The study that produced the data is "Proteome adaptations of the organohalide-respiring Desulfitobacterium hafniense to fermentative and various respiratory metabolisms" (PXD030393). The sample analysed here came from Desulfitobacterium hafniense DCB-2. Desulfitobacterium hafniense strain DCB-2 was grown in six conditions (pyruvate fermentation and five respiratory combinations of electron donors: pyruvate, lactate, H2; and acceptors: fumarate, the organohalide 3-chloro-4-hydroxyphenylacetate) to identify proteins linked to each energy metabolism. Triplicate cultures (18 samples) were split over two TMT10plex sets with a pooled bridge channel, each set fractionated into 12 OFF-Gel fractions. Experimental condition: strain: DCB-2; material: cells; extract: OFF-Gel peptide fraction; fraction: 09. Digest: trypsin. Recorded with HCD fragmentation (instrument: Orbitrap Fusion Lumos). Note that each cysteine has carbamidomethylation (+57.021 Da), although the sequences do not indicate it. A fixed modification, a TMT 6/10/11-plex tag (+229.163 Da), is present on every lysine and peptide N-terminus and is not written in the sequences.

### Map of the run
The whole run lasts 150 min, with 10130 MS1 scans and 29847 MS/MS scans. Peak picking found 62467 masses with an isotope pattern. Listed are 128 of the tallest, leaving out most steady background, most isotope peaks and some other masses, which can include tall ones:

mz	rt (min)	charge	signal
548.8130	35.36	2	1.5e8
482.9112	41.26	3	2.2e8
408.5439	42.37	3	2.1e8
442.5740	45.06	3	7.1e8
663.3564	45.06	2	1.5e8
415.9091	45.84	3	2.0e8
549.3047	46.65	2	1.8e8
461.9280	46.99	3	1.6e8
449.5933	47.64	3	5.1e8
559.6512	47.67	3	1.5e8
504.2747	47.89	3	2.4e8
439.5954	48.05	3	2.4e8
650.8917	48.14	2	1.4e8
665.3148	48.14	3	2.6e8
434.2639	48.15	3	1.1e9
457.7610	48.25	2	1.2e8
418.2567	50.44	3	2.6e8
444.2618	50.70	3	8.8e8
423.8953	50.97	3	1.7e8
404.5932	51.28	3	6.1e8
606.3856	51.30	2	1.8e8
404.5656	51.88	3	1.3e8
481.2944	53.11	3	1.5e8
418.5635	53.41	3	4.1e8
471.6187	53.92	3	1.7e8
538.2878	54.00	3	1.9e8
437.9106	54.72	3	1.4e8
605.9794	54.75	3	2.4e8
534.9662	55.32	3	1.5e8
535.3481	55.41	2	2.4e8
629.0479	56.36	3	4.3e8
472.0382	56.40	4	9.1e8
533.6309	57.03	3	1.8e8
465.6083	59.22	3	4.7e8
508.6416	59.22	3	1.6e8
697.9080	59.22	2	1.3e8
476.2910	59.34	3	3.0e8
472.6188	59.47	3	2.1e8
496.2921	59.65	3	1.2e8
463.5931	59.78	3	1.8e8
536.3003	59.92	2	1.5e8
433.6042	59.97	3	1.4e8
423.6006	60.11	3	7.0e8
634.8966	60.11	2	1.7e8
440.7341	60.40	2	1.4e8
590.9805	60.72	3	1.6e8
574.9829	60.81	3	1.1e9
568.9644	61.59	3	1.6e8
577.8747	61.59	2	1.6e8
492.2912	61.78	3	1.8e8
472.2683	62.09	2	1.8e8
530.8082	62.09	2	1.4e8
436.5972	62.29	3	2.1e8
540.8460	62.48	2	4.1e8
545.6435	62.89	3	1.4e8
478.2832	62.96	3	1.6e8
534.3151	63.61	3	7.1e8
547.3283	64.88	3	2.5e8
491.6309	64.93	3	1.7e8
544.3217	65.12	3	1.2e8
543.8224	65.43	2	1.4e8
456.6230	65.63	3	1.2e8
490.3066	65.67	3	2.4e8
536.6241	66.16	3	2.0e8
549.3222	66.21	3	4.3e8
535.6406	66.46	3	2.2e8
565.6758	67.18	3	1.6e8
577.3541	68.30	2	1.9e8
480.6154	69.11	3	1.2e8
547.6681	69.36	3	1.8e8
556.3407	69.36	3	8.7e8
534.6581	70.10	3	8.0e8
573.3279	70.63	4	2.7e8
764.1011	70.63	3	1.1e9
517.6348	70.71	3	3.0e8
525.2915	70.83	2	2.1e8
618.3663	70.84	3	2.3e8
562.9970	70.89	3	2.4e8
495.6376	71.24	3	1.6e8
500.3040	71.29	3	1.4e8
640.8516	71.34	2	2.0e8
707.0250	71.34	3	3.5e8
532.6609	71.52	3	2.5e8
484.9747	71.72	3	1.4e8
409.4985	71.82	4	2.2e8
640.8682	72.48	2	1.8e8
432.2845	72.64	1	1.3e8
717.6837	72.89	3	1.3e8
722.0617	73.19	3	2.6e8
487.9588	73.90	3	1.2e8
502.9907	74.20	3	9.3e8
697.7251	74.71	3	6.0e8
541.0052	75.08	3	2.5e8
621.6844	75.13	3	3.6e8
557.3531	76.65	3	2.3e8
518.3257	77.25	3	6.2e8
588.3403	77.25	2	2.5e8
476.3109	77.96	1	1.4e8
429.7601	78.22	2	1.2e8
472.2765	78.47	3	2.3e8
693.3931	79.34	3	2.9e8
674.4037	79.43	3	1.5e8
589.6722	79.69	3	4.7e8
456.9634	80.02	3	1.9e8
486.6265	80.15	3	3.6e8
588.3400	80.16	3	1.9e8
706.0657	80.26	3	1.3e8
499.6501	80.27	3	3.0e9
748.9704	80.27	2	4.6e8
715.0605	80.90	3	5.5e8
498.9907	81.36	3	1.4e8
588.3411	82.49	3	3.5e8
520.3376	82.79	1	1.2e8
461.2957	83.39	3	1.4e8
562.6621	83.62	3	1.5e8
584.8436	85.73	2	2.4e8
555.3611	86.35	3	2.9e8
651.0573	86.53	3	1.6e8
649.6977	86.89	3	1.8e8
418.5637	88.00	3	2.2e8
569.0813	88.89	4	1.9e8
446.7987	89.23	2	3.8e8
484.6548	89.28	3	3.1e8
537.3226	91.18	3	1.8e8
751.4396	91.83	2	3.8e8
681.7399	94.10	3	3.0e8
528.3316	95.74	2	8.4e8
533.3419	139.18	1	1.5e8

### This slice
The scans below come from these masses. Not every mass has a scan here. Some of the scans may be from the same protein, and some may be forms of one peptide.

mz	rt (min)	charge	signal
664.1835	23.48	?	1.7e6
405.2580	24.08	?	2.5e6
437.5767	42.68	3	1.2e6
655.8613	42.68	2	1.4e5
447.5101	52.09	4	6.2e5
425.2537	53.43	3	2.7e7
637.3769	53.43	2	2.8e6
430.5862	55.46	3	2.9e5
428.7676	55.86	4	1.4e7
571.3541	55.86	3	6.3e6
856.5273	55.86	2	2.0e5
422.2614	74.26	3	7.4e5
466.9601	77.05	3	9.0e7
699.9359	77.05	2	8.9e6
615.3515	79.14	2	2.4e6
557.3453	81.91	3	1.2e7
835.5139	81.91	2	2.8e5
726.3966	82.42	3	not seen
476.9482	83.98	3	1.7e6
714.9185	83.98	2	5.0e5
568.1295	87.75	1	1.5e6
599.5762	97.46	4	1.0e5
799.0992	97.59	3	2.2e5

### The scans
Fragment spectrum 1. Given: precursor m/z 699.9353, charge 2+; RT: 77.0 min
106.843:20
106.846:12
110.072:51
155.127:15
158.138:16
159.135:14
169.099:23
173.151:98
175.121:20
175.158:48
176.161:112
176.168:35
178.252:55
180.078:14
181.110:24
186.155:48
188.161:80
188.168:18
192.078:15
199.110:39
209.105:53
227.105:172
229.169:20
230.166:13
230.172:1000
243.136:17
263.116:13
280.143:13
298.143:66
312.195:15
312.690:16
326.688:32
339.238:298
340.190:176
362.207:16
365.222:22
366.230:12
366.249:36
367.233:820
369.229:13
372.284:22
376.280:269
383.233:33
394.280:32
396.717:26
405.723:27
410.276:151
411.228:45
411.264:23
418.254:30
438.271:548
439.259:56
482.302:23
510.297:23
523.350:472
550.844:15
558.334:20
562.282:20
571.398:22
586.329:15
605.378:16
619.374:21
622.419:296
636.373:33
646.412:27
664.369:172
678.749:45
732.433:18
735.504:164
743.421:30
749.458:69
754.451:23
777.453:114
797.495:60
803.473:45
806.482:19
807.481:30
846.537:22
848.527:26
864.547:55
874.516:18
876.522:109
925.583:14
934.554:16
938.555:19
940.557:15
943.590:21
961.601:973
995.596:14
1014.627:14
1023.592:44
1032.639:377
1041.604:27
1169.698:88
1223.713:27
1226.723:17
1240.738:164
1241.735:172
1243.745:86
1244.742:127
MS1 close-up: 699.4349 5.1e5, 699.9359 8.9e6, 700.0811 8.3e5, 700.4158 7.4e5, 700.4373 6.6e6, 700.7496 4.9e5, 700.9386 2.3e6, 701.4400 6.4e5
Labelled peaks:
110.072 → Imm-H
169.099 → internal AP
199.110 → internal PE-CO
227.105 → internal PE
230.172 → intact tag
243.136 → internal EI
298.143 → internal APE
339.238 → a1
340.190 → internal PEI
367.233 → b1
376.280 → y1
410.276 → a2
411.228 → internal APEI
438.271 → b2
439.259 → internal PEIV
523.350 → y2
586.329 → internal PEIVF
622.419 → y3
636.373 → a4
664.369 → b4
735.504 → y4
749.458 → a5
777.453 → b5
846.537 → y5-H2O
848.527 → a6
864.547 → y5
876.522 → b6
943.590 → y6-H2O
961.601 → y6
995.596 → a7
1014.627 → y7-H2O
1023.592 → b7
1032.639 → y7
Ranking:
- HAPEIVFK - high

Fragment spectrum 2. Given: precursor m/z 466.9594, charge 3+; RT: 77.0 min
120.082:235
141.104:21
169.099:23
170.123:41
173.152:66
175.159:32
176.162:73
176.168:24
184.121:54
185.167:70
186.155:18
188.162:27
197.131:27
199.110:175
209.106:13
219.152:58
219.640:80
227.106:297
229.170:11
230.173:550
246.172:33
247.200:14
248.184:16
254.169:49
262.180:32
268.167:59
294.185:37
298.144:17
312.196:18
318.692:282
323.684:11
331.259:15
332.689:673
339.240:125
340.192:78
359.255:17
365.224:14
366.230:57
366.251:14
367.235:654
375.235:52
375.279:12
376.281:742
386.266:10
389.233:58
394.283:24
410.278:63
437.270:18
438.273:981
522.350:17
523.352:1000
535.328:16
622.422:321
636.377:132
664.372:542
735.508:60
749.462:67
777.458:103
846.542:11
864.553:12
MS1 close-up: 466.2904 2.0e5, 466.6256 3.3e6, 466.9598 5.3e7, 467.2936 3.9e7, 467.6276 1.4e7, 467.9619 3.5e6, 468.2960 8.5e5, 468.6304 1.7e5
Same neutral mass as scan 1, in a different charge state and at about the same time. Shared peaks include scan 1's b2, b4, b5, y1, y2, y3, y4 and y5.
Labelled peaks:
120.082 → Imm-F
141.104 → internal AP-CO
169.099 → internal AP
184.121 → b1 2+
199.110 → internal PE-CO
219.640 → b2 2+
227.106 → internal PE
230.173 → intact tag
262.180 → y2 2+
268.167 → b3 2+
298.144 → internal APE
323.684 → b4-H2O 2+
332.689 → b4 2+
339.240 → a1
340.192 → internal PEI
359.255 → y1-NH3
367.235 → b1
376.281 → y1
389.233 → b5 2+
410.278 → a2
438.273 → b2
523.352 → y2
535.328 → b3
622.422 → y3
636.377 → a4
664.372 → b4
735.508 → y4
749.462 → a5
777.458 → b5
846.542 → y5-H2O
864.553 → y5
Ranking:
- HAPEIVFK - high

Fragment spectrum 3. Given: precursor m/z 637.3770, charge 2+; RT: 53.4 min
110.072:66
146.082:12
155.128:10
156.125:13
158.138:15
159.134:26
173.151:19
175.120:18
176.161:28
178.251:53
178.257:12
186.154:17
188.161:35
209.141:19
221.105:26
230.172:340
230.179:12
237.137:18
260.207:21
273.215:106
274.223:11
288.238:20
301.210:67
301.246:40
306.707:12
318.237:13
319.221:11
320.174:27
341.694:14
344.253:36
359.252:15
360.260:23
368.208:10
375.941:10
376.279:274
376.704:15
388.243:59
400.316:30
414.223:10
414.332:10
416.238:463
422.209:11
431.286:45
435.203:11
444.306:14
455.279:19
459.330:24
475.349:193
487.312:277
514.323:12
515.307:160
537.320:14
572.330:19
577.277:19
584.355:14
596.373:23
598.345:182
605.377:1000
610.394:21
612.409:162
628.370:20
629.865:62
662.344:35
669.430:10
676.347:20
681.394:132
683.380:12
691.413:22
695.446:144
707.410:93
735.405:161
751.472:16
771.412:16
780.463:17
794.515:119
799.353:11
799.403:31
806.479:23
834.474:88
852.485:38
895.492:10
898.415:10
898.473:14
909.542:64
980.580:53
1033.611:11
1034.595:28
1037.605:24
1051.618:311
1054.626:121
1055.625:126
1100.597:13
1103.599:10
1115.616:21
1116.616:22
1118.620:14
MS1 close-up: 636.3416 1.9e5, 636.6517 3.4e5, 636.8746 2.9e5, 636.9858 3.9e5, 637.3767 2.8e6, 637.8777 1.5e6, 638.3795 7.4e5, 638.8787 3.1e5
Labelled peaks:
110.072 → Imm-H
230.172 → intact tag
273.215 → a1
301.210 → b1
359.252 → y1-NH3
376.279 → y1
388.243 → a2
416.238 → b2
475.349 → y2
487.312 → a3
515.307 → b3
598.345 → b4-CH4SO
605.377 → prec-CH4SO 2+
612.409 → y3
628.370 → prec-H2O 2+
662.344 → b4
695.446 → y4-CH4SO
735.405 → b5-CH4SO
771.412 → a5
794.515 → y5-CH4SO
799.403 → b5
834.474 → b6-CH4SO
898.473 → b6
909.542 → y6-CH4SO
Ranking:
- ADVM(ox)HVK - high

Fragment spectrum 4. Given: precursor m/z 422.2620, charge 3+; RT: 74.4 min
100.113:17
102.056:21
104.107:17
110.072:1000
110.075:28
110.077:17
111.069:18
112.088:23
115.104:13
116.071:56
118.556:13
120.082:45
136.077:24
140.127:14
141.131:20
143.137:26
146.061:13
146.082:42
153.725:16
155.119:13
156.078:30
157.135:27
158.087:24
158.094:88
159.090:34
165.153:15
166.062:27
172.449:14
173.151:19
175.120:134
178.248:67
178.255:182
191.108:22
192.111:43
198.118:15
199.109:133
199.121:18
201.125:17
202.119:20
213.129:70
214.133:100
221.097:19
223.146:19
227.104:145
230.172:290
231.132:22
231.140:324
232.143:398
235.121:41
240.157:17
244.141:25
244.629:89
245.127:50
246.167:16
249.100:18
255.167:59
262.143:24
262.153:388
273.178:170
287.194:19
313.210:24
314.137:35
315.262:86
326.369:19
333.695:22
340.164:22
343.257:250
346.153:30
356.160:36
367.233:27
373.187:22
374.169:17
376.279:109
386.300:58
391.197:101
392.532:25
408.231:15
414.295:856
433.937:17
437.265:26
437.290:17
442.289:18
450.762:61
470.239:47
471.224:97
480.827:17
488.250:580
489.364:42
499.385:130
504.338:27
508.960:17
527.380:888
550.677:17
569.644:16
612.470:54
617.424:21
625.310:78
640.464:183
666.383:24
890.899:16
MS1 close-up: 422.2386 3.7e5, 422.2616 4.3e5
Labelled peaks:
102.056 → Imm-E
110.072 → Imm-H
112.088 → Imm-R-NH3
158.094 → y1-NH3
175.120 → y1
199.109 → internal PE-CO
227.104 → internal PE
230.172 → intact tag
235.121 → internal HP
244.141 → y2-H2O
244.629 → y4 2+
245.127 → y2-NH3
262.153 → y2
314.137 → internal PES
315.262 → a1
343.257 → b1
373.187 → y3-H2O
374.169 → y3-NH3
386.300 → a2
391.197 → y3
414.295 → b2
470.239 → y4-H2O
471.224 → y4-NH3
488.250 → y4
499.385 → a3
527.380 → b3
612.470 → a4
625.310 → y5
640.464 → b4
Ranking:
- LALIHPESR - high

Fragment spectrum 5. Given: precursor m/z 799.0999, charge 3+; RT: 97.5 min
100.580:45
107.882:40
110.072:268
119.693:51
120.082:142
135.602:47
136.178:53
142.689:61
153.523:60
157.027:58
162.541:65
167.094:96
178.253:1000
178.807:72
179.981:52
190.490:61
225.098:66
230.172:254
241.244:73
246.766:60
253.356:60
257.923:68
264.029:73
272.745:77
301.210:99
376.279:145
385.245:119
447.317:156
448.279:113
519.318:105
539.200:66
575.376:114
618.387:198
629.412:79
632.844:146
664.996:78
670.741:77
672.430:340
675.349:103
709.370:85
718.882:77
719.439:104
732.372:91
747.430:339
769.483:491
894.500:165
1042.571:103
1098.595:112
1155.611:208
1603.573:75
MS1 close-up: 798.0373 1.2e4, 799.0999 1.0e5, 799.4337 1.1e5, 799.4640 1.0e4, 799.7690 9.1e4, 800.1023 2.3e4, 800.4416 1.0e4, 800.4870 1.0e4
Labelled peaks:
110.072 → Imm-H
120.082 → Imm-F
230.172 → intact tag
301.210 → b1
376.279 → y1
385.245 → y5 2+
447.317 → y2
448.279 → b2
519.318 → b3
575.376 → y3
618.387 → b4
672.430 → y4
675.349 → b11 2+
719.439 → a5
732.372 → b12 2+
747.430 → b5
769.483 → y5
894.500 → b6
1098.595 → b8
1155.611 → b9
Ranking:
- AFAVEFFGGHGNYPPQAK - high

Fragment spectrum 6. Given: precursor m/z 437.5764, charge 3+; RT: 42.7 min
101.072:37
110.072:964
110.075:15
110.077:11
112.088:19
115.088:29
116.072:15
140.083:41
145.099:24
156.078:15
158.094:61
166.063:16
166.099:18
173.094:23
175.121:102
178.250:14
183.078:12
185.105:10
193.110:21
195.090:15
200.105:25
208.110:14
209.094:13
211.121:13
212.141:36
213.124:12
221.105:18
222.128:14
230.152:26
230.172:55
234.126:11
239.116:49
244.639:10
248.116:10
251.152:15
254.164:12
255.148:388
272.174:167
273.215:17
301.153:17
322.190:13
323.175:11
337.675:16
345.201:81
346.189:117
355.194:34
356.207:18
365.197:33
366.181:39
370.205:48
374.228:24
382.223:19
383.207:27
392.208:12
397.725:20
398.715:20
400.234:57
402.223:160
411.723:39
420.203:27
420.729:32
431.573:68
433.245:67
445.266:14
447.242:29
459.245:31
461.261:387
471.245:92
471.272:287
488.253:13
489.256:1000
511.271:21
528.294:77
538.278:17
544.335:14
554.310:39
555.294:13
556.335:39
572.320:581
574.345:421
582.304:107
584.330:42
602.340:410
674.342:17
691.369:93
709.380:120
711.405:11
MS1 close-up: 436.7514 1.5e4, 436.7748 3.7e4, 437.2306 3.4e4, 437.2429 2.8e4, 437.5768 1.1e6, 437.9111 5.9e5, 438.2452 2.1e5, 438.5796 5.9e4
Labelled peaks:
101.072 → Imm-Q
110.072 → Imm-H
112.088 → Imm-R-NH3
145.099 → internal TA-CO
158.094 → y1-NH3
173.094 → internal TA
175.121 → y1
200.105 → internal AQ
211.121 → internal HT-CO
221.105 → internal HT-H2O
230.172 → intact tag
239.116 → internal HT
251.152 → internal IH
254.164 → y2-H2O
255.148 → y2-NH3
272.174 → y2
301.153 → internal TAQ
345.201 → b1
346.189 → y6-H2O 2+
355.194 → y6 2+
370.205 → b5 2+
374.228 → a2
382.223 → y3-H2O
383.207 → y3-NH3
400.234 → y3
402.223 → b2
411.723 → b6-H2O 2+
420.729 → b6 2+
431.573 → prec-H2O 3+
447.242 → b7-H2O 2+
461.261 → a3
471.245 → b3-H2O
471.272 → y4
489.256 → b3
511.271 → b8-H2O 2+
554.310 → y5-H2O
555.294 → y5-NH3
572.320 → y5
574.345 → a4
584.330 → b4-H2O
602.340 → b4
691.369 → y6-H2O
709.380 → y6
Ranking:
- DGSIHTAQPR - high

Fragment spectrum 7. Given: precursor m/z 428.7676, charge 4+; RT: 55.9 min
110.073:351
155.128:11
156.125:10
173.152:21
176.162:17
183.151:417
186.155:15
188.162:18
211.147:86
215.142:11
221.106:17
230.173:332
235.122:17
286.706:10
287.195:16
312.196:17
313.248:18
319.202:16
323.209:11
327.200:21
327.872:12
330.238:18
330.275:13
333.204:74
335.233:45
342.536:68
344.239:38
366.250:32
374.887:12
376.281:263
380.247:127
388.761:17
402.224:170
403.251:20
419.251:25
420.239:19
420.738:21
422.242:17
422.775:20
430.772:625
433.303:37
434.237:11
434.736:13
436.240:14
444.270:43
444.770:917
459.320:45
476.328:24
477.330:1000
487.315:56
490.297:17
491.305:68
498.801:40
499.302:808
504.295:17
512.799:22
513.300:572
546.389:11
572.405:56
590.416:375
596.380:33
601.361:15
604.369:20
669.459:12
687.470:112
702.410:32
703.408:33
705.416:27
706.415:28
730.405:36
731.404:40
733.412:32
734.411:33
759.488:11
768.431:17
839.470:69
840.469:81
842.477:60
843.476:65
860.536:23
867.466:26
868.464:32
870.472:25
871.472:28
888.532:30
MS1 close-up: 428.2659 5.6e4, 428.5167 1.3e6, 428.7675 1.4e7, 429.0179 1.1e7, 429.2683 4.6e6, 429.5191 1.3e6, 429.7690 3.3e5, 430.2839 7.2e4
Labelled peaks:
110.073 → Imm-H
183.151 → internal PL-CO
211.147 → internal PL
215.142 → internal LT
230.173 → intact tag
235.122 → internal HP
286.706 → y3-H2O 2+
287.195 → b1
312.196 → internal PLT
335.233 → y4-H2O 2+
342.536 → b5 3+
344.239 → y4 2+
374.887 → b6 3+
376.281 → y1
380.247 → b3 2+
402.224 → b2
444.770 → b4 2+
459.320 → y2-H2O
477.330 → y2
487.315 → internal KE
504.295 → b5-H2O 2+
513.300 → b5 2+
572.405 → y3-H2O
590.416 → y3
669.459 → y4-H2O
687.470 → y4
759.488 → b3
860.536 → a4
888.532 → b4
Ranking:
- GDKEHPLTK - high

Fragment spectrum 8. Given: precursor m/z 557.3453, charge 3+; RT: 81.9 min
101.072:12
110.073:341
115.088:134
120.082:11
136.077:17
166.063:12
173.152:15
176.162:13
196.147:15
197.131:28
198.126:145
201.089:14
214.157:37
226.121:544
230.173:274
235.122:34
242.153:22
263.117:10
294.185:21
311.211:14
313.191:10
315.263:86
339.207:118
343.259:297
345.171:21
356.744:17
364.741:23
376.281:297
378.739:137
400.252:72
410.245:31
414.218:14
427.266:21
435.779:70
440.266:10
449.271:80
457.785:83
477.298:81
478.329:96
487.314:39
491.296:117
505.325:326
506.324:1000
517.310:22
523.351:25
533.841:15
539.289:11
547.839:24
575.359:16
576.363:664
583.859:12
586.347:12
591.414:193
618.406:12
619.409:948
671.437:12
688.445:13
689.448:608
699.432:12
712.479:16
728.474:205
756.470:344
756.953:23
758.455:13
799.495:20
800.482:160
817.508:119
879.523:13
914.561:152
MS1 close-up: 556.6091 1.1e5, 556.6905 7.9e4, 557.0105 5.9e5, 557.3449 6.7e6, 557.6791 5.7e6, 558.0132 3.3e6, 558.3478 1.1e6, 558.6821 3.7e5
Labelled peaks:
101.072 → Imm-Q
110.073 → Imm-H
136.077 → Imm-Y
198.126 → internal PQ-CO
201.089 → internal AE
214.157 → internal QL-CO
226.121 → internal PQ
230.173 → intact tag
235.122 → internal HP
242.153 → internal QL
313.191 → internal QLA
315.263 → a1
339.207 → internal PQL
343.259 → b1
376.281 → y1
378.739 → b4 2+
400.252 → y5-H2O 2+
410.245 → internal PQLA
414.218 → internal YIH
427.266 → b5 2+
449.271 → y6-NH3 2+
457.785 → y6 2+
478.329 → a2
487.314 → y2-H2O
491.296 → b6 2+
505.325 → y2
506.324 → b2
517.310 → y7-H2O 2+
539.289 → internal PQLAE
547.839 → b7 2+
576.363 → y3
591.414 → a3
619.409 → b3
671.437 → y4-H2O
689.448 → y4
728.474 → a4
756.470 → b4
799.495 → y5-H2O
800.482 → y5-NH3
817.508 → y5
914.561 → y6
Ranking:
- LYIHPQLAEK - high

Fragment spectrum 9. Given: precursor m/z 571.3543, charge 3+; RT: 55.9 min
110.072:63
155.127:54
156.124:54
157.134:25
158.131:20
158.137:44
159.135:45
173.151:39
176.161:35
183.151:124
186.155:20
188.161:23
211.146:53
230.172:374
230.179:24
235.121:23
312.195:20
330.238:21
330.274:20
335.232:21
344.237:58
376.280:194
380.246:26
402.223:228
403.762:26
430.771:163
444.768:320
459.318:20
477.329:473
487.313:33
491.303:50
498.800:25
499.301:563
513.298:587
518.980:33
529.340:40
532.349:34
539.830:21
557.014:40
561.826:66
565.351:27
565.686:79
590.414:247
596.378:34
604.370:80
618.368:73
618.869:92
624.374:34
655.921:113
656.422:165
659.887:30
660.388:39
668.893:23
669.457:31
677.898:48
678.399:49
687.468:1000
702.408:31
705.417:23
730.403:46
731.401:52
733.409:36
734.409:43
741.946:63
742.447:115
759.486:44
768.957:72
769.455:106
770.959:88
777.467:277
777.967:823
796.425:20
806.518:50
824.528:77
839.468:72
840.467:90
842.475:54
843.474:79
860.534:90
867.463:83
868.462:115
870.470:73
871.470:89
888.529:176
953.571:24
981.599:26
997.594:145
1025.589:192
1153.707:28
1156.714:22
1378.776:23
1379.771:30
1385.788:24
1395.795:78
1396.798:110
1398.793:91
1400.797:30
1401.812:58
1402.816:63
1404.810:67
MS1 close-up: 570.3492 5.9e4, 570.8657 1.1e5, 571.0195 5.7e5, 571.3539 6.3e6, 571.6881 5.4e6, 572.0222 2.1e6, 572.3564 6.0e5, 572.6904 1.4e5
Same neutral mass as scan 7, in a different charge state and at about the same time. Recurring here: scan 7's b4, b4 2+, b5 2+, y1, y2, y3, y4 and y4 2+.
Labelled peaks:
110.072 → Imm-H
183.151 → internal PL-CO
211.146 → internal PL
230.172 → intact tag
235.121 → internal HP
312.195 → internal PLT
335.232 → y4-H2O 2+
344.237 → y4 2+
376.280 → y1
380.246 → b3 2+
402.223 → b2
403.762 → y5-H2O 2+
444.768 → b4 2+
459.318 → y2-H2O
477.329 → y2
487.313 → internal KE
513.298 → b5 2+
561.826 → b6 2+
565.351 → prec-H2O 3+
590.414 → y3
618.368 → b7 2+
618.869 → b7 2+ isotope
624.374 → internal KEH
655.921 → y7 2+
656.422 → y7 2+ isotope
659.887 → b8-H2O 2+
660.388 → b8-H2O 2+ isotope
668.893 → b8 2+
669.457 → y4-H2O
687.468 → y4
759.486 → b3
806.518 → y5-H2O
824.528 → y5
860.534 → a4
888.529 → b4
953.571 → y6
997.594 → a5
1025.589 → b5
Ranking:
- GDKEHPLTK - high

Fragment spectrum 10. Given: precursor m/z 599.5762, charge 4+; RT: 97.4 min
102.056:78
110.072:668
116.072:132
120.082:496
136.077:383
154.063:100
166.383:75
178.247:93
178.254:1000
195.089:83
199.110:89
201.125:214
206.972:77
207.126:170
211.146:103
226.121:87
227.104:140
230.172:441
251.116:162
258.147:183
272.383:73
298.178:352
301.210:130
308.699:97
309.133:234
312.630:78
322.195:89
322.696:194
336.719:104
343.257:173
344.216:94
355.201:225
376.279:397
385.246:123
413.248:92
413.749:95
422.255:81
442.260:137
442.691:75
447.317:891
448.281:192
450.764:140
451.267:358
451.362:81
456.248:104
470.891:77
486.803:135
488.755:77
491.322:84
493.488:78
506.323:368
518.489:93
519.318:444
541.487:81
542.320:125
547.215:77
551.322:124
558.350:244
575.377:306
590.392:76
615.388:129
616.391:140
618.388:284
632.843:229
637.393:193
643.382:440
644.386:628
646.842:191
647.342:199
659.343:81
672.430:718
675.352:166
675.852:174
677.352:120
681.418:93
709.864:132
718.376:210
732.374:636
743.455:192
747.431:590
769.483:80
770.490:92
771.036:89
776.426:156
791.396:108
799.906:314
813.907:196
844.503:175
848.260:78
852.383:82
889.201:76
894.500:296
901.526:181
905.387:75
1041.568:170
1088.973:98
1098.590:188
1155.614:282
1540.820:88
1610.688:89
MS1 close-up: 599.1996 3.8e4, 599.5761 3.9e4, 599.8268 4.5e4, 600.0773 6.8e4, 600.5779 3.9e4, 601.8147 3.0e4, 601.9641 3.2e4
The same neutral mass as scan 5, at another charge and at about the same time. Recurring here: that scan's b11 2+, b12 2+, y1, y2, y3, y4, y5 and y5 2+.
Labelled peaks:
102.056 → Imm-E
110.072 → Imm-H
120.082 → Imm-F
136.077 → Imm-Y
195.089 → internal GH
226.121 → internal PQ
230.172 → intact tag
301.210 → b1
309.133 → internal HGN
336.719 → y4 2+
376.279 → y1
385.246 → y5 2+
447.317 → y2
448.281 → b2
491.322 → a3
519.318 → b3
558.350 → y3-NH3
575.377 → y3
590.392 → a4
618.388 → b4
646.842 → b10 2+
647.342 → b10 2+ isotope
672.430 → y4
675.352 → b11 2+
675.852 → b11 2+ isotope
732.374 → b12 2+
747.431 → b5
769.483 → y5
813.907 → b13 2+
894.500 → b6
1041.568 → b7
1098.590 → b8
1155.614 → b9
Ranking:
- AFAVEFFGGHGNYPPQAK - high

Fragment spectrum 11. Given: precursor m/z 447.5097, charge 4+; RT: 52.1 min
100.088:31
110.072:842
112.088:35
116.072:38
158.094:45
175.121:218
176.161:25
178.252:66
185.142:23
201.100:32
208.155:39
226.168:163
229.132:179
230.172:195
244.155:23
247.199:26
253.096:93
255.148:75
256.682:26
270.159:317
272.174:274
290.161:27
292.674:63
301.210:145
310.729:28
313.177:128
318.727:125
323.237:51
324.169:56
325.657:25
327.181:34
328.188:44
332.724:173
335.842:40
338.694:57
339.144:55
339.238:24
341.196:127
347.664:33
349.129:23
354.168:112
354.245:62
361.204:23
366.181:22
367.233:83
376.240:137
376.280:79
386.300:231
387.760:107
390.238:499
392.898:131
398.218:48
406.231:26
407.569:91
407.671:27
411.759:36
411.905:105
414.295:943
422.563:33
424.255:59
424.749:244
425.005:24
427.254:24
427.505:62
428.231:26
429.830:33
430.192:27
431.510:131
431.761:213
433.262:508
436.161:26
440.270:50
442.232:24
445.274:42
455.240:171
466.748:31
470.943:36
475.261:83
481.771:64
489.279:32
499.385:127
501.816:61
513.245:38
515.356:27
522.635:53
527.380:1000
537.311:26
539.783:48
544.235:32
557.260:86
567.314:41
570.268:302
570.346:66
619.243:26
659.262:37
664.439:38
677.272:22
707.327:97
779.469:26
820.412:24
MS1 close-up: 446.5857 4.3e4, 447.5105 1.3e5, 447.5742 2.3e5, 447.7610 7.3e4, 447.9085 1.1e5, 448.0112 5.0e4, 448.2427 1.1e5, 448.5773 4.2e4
Labelled peaks:
110.072 → Imm-H
112.088 → Imm-R-NH3
158.094 → y1-NH3
175.121 → y1
230.172 → intact tag
323.237 → y3 2+
387.760 → y4 2+
431.510 → prec-CH4SO 4+
431.761 → prec-CH4SO 4+ isotope
445.274 → y5 2+
470.943 → y9 3+
501.816 → y6 2+
515.356 → y2-NH3
570.346 → y7 2+
Ranking:
- M(ox)RDHLDELKR - medium

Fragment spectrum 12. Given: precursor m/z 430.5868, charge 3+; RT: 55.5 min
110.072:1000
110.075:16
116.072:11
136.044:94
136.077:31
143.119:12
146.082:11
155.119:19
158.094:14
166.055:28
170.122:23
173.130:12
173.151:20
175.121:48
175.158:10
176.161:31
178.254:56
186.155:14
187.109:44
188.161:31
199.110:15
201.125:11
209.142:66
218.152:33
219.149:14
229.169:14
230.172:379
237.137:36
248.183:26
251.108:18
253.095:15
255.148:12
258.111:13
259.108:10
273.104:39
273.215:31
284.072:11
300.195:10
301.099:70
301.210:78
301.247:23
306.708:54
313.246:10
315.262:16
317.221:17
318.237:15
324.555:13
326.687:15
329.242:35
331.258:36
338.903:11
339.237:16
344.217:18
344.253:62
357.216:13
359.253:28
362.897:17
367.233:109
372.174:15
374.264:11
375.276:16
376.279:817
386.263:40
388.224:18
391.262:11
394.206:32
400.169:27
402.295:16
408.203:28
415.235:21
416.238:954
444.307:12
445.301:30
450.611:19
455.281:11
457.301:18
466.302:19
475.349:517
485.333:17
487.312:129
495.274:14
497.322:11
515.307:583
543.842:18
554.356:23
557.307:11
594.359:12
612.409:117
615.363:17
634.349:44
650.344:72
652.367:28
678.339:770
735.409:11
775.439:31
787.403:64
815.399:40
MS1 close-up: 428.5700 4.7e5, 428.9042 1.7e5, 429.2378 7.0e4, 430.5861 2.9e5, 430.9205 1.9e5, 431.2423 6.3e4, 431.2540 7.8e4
Compared with scan 3, the neutral mass is about 16.00 Da heavier. The peaks in common include that scan's b1, b2, b3, y1, y2 and y3. Shifted by that mass: scan 3's b4 to 678.339, b5 to 815.399.
Labelled peaks:
110.072 → Imm-H
209.142 → internal HV-CO
230.172 → intact tag
237.137 → internal HV
273.104 → internal M(diox)H-CO
273.215 → a1
301.099 → internal M(diox)H
301.210 → b1
306.708 → y3 2+
359.253 → y1-NH3
376.279 → y1
388.224 → y4 2+
400.169 → internal VM(diox)H
408.203 → b5 2+
416.238 → b2
475.349 → y2
487.312 → a3
495.274 → y6 2+
515.307 → b3
612.409 → y3
650.344 → a4
678.339 → b4
775.439 → y4
787.403 → a5
815.399 → b5
Ranking:
- ADVM(diox)HVK - fairly high

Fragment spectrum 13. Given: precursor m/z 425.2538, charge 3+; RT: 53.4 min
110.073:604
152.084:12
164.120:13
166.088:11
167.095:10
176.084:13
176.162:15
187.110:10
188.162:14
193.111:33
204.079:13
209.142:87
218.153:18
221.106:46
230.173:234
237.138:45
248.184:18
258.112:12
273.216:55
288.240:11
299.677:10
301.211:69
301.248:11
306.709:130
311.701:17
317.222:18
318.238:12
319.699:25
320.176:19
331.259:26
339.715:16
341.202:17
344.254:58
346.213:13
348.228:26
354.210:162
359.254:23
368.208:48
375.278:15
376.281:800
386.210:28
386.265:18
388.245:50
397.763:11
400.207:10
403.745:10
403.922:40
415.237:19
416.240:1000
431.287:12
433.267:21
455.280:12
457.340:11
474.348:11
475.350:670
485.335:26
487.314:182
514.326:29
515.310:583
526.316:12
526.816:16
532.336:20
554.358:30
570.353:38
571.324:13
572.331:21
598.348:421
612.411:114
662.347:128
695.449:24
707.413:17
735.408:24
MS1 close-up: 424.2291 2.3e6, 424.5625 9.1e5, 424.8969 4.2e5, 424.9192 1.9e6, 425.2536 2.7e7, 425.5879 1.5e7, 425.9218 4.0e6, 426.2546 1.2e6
The same neutral mass as scan 3, at another charge and at about the same time. The peaks in common include scan 3's b1, b2, b3, b4, y1, y2 and y3.
Labelled peaks:
110.073 → Imm-H
209.142 → internal HV-CO
230.173 → intact tag
237.138 → internal HV
273.216 → a1
301.211 → b1
306.709 → y3 2+
359.254 → y1-NH3
376.281 → y1
388.245 → a2
400.207 → b5 2+
403.922 → prec-CH4SO 3+
416.240 → b2
457.340 → y2-H2O
475.350 → y2
487.314 → a3
515.310 → b3
598.348 → b4-CH4SO
612.411 → y3
662.347 → b4
695.449 → y4-CH4SO
735.408 → b5-CH4SO
Ranking:
- ADVM(ox)HVK - high

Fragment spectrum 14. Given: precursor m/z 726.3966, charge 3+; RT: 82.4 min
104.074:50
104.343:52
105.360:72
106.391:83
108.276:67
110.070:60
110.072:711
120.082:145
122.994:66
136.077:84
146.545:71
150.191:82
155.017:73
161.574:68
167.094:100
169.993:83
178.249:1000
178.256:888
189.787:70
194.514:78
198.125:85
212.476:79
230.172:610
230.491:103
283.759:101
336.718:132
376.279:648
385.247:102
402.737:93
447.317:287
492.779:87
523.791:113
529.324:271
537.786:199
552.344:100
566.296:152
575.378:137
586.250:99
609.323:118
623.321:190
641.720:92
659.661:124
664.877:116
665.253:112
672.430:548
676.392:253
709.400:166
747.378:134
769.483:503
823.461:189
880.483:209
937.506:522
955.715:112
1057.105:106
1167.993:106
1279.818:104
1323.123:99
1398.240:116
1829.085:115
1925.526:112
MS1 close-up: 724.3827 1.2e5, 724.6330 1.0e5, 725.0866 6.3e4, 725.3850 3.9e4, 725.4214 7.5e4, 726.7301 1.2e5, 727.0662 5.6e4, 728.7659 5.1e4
Relative to scan 10, this peptide measures about 218.11 Da lighter. Shared peaks include scan 10's y1, y2, y3, y4, y4 2+, y5 and y5 2+. Shifted by that mass: that scan's b5 to 529.324 (b3 here), b6 to 676.392 (b4 here), b7 to 823.461 (b5 here), b8 to 880.483 (b6 here), b9 to 937.506 (b7 here).
Labelled peaks:
110.072 → Imm-H
120.082 → Imm-F
136.077 → Imm-Y
230.172 → intact tag
336.718 → y4 2+
376.279 → y1
385.247 → y5 2+
447.317 → y2
529.324 → b3
537.786 → b8 2+
566.296 → b9 2+
575.378 → y3
623.321 → b10 2+
672.430 → y4
676.392 → b4
769.483 → y5
823.461 → b5
880.483 → b6
937.506 → b7
Ranking:
- AVEFFGGHGNYPPQAK - high

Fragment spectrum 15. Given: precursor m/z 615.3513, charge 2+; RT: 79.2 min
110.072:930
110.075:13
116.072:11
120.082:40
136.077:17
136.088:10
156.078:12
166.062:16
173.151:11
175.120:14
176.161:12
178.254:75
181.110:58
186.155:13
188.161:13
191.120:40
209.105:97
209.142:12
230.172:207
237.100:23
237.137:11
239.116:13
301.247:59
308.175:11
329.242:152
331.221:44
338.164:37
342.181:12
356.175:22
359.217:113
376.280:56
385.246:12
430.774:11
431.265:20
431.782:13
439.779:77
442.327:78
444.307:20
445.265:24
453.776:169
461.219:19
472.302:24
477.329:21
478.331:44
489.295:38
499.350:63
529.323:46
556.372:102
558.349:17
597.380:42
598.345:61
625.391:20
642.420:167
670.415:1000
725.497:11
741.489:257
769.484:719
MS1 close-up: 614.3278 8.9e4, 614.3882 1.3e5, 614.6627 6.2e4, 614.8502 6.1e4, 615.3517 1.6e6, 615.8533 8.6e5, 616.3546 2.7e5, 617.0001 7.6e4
Labelled peaks:
110.072 → Imm-H
120.082 → Imm-F
181.110 → internal HA-CO
209.105 → internal HA
209.142 → internal VH-CO
230.172 → intact tag
237.137 → internal VH
301.247 → a1
308.175 → internal VHA
329.242 → b1
342.181 → internal IGGN
356.175 → internal HAF
442.327 → b2
445.265 → b7-NH3 2+
453.776 → b7 2+
461.219 → y4
489.295 → b8 2+
499.350 → b3
556.372 → b4
642.420 → a5
670.415 → b5
741.489 → a6
769.484 → b6
Ranking:
- VIGGNVHAFS - high

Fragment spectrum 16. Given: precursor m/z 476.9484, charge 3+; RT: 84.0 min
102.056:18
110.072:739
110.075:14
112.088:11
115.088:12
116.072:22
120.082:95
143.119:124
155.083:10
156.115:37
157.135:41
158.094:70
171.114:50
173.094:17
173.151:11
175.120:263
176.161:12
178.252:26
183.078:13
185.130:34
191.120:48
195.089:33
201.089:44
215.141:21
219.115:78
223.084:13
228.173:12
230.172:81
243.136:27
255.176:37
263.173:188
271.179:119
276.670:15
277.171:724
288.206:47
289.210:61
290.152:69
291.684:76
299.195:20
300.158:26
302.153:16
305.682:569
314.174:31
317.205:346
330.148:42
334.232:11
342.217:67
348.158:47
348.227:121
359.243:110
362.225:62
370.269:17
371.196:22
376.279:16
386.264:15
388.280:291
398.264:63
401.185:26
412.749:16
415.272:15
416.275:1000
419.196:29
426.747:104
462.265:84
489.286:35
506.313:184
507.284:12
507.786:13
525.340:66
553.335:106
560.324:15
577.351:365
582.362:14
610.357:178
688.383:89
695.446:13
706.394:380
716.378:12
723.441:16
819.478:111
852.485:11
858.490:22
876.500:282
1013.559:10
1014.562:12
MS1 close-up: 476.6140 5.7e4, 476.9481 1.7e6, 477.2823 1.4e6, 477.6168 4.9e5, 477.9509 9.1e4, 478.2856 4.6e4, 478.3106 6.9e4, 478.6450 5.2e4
Labelled peaks:
102.056 → Imm-E
110.072 → Imm-H
112.088 → Imm-R-NH3
120.082 → Imm-F
143.119 → internal GL-CO
157.135 → internal AL-CO
158.094 → y1-NH3
171.114 → internal GL
173.094 → internal EA-CO
175.120 → y1
183.078 → internal EA-H2O
185.130 → internal AL
191.120 → internal AF-CO
195.089 → internal HG
201.089 → internal EA
215.141 → internal LE-CO
219.115 → internal AF
230.172 → intact tag
243.136 → internal LE
271.179 → y2-NH3
277.171 → b3 2+
288.206 → y2
289.210 → a1
290.152 → internal AFA
300.158 → internal GLE
305.682 → b4 2+
314.174 → internal LEA
317.205 → b1
330.148 → internal EAF-H2O
342.217 → y3-NH3
348.158 → internal EAF
359.243 → y3
362.225 → b5 2+
371.196 → internal GLEA
388.280 → a2
398.264 → b2-H2O
416.275 → b2
419.196 → internal EAFA
426.747 → b6 2+
462.265 → b7 2+
489.286 → y4-NH3
506.313 → y4
507.284 → y9 2+
507.786 → y9 2+ isotope
525.340 → a3
553.335 → b3
560.324 → y5-NH3
577.351 → y5
582.362 → a4
610.357 → b4
688.383 → y6-H2O
695.446 → a5
706.394 → y6
723.441 → b5
819.478 → y7
852.485 → b6
858.490 → y8-H2O
876.500 → y8
1013.559 → y9
1014.562 → y9 isotope
Ranking:
- SVHGLEAFALR - high

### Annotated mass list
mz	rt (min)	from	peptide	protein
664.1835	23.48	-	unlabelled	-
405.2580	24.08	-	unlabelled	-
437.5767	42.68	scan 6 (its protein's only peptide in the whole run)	DGSIHTAQPR	Transcriptional regulator, TetR family (B8G2B8) (rests on one peptide)
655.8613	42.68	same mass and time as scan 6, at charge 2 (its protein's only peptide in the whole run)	DGSIHTAQPR	Transcriptional regulator, TetR family (B8G2B8) (rests on one peptide)
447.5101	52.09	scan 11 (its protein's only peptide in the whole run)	M(ox)RDHLDELKR (uncertain)	Rifampin ADP-ribosylating transferase (B8FW58), if the peptide is right (rests on one peptide)
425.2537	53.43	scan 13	ADVM(ox)HVK	Formate dehydrogenase, gamma subunit (B8FUK4)
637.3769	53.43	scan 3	ADVM(ox)HVK	Formate dehydrogenase, gamma subunit (B8FUK4)
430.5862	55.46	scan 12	ADVM(diox)HVK	Formate dehydrogenase, gamma subunit (B8FUK4)
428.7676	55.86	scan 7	GDKEHPLTK	Trimethylamine-N-oxide reductase (Cytochrome c) (B8G0H6)
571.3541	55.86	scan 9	GDKEHPLTK	Trimethylamine-N-oxide reductase (Cytochrome c) (B8G0H6)
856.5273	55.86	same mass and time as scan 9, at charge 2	GDKEHPLTK	Trimethylamine-N-oxide reductase (Cytochrome c) (B8G0H6)
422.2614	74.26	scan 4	LALIHPESR	Formate dehydrogenase, gamma subunit (B8FUK4)
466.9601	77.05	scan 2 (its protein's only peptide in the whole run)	HAPEIVFK	rbfA (rests on one peptide)
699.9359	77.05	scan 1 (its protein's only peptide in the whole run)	HAPEIVFK	rbfA (rests on one peptide)
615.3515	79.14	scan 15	VIGGNVHAFS	Transcriptional regulator, PadR-like family (B8G2P3)
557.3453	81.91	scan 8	LYIHPQLAEK	Trimethylamine-N-oxide reductase (Cytochrome c) (B8G0H6)
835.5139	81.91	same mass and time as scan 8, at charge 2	LYIHPQLAEK	Trimethylamine-N-oxide reductase (Cytochrome c) (B8G0H6)
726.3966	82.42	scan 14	AVEFFGGHGNYPPQAK	Formate dehydrogenase, gamma subunit (B8FUK4)
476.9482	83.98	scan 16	SVHGLEAFALR	Trimethylamine-N-oxide reductase (Cytochrome c) (B8G0H6)
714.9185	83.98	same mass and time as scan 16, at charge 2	SVHGLEAFALR	Trimethylamine-N-oxide reductase (Cytochrome c) (B8G0H6)
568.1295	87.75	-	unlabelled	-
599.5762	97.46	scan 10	AFAVEFFGGHGNYPPQAK	Formate dehydrogenase, gamma subunit (B8FUK4)
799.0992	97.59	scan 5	AFAVEFFGGHGNYPPQAK	Formate dehydrogenase, gamma subunit (B8FUK4)

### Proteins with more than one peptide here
- Scans 3, 4, 5, 10, 12, 13 and 14: 4 peptides of Formate dehydrogenase, gamma subunit (Dhaf_4269, B8FUK4). These scans cover residues 99-123 and 184-192 of its 227 residues.
- Scans 7, 8, 9 and 16: 3 peptides of Trimethylamine-N-oxide reductase (Cytochrome c) (Dhaf_4918, B8G0H6). These scans cover residues 32-40, 240-250 and 583-592 of its 668 residues.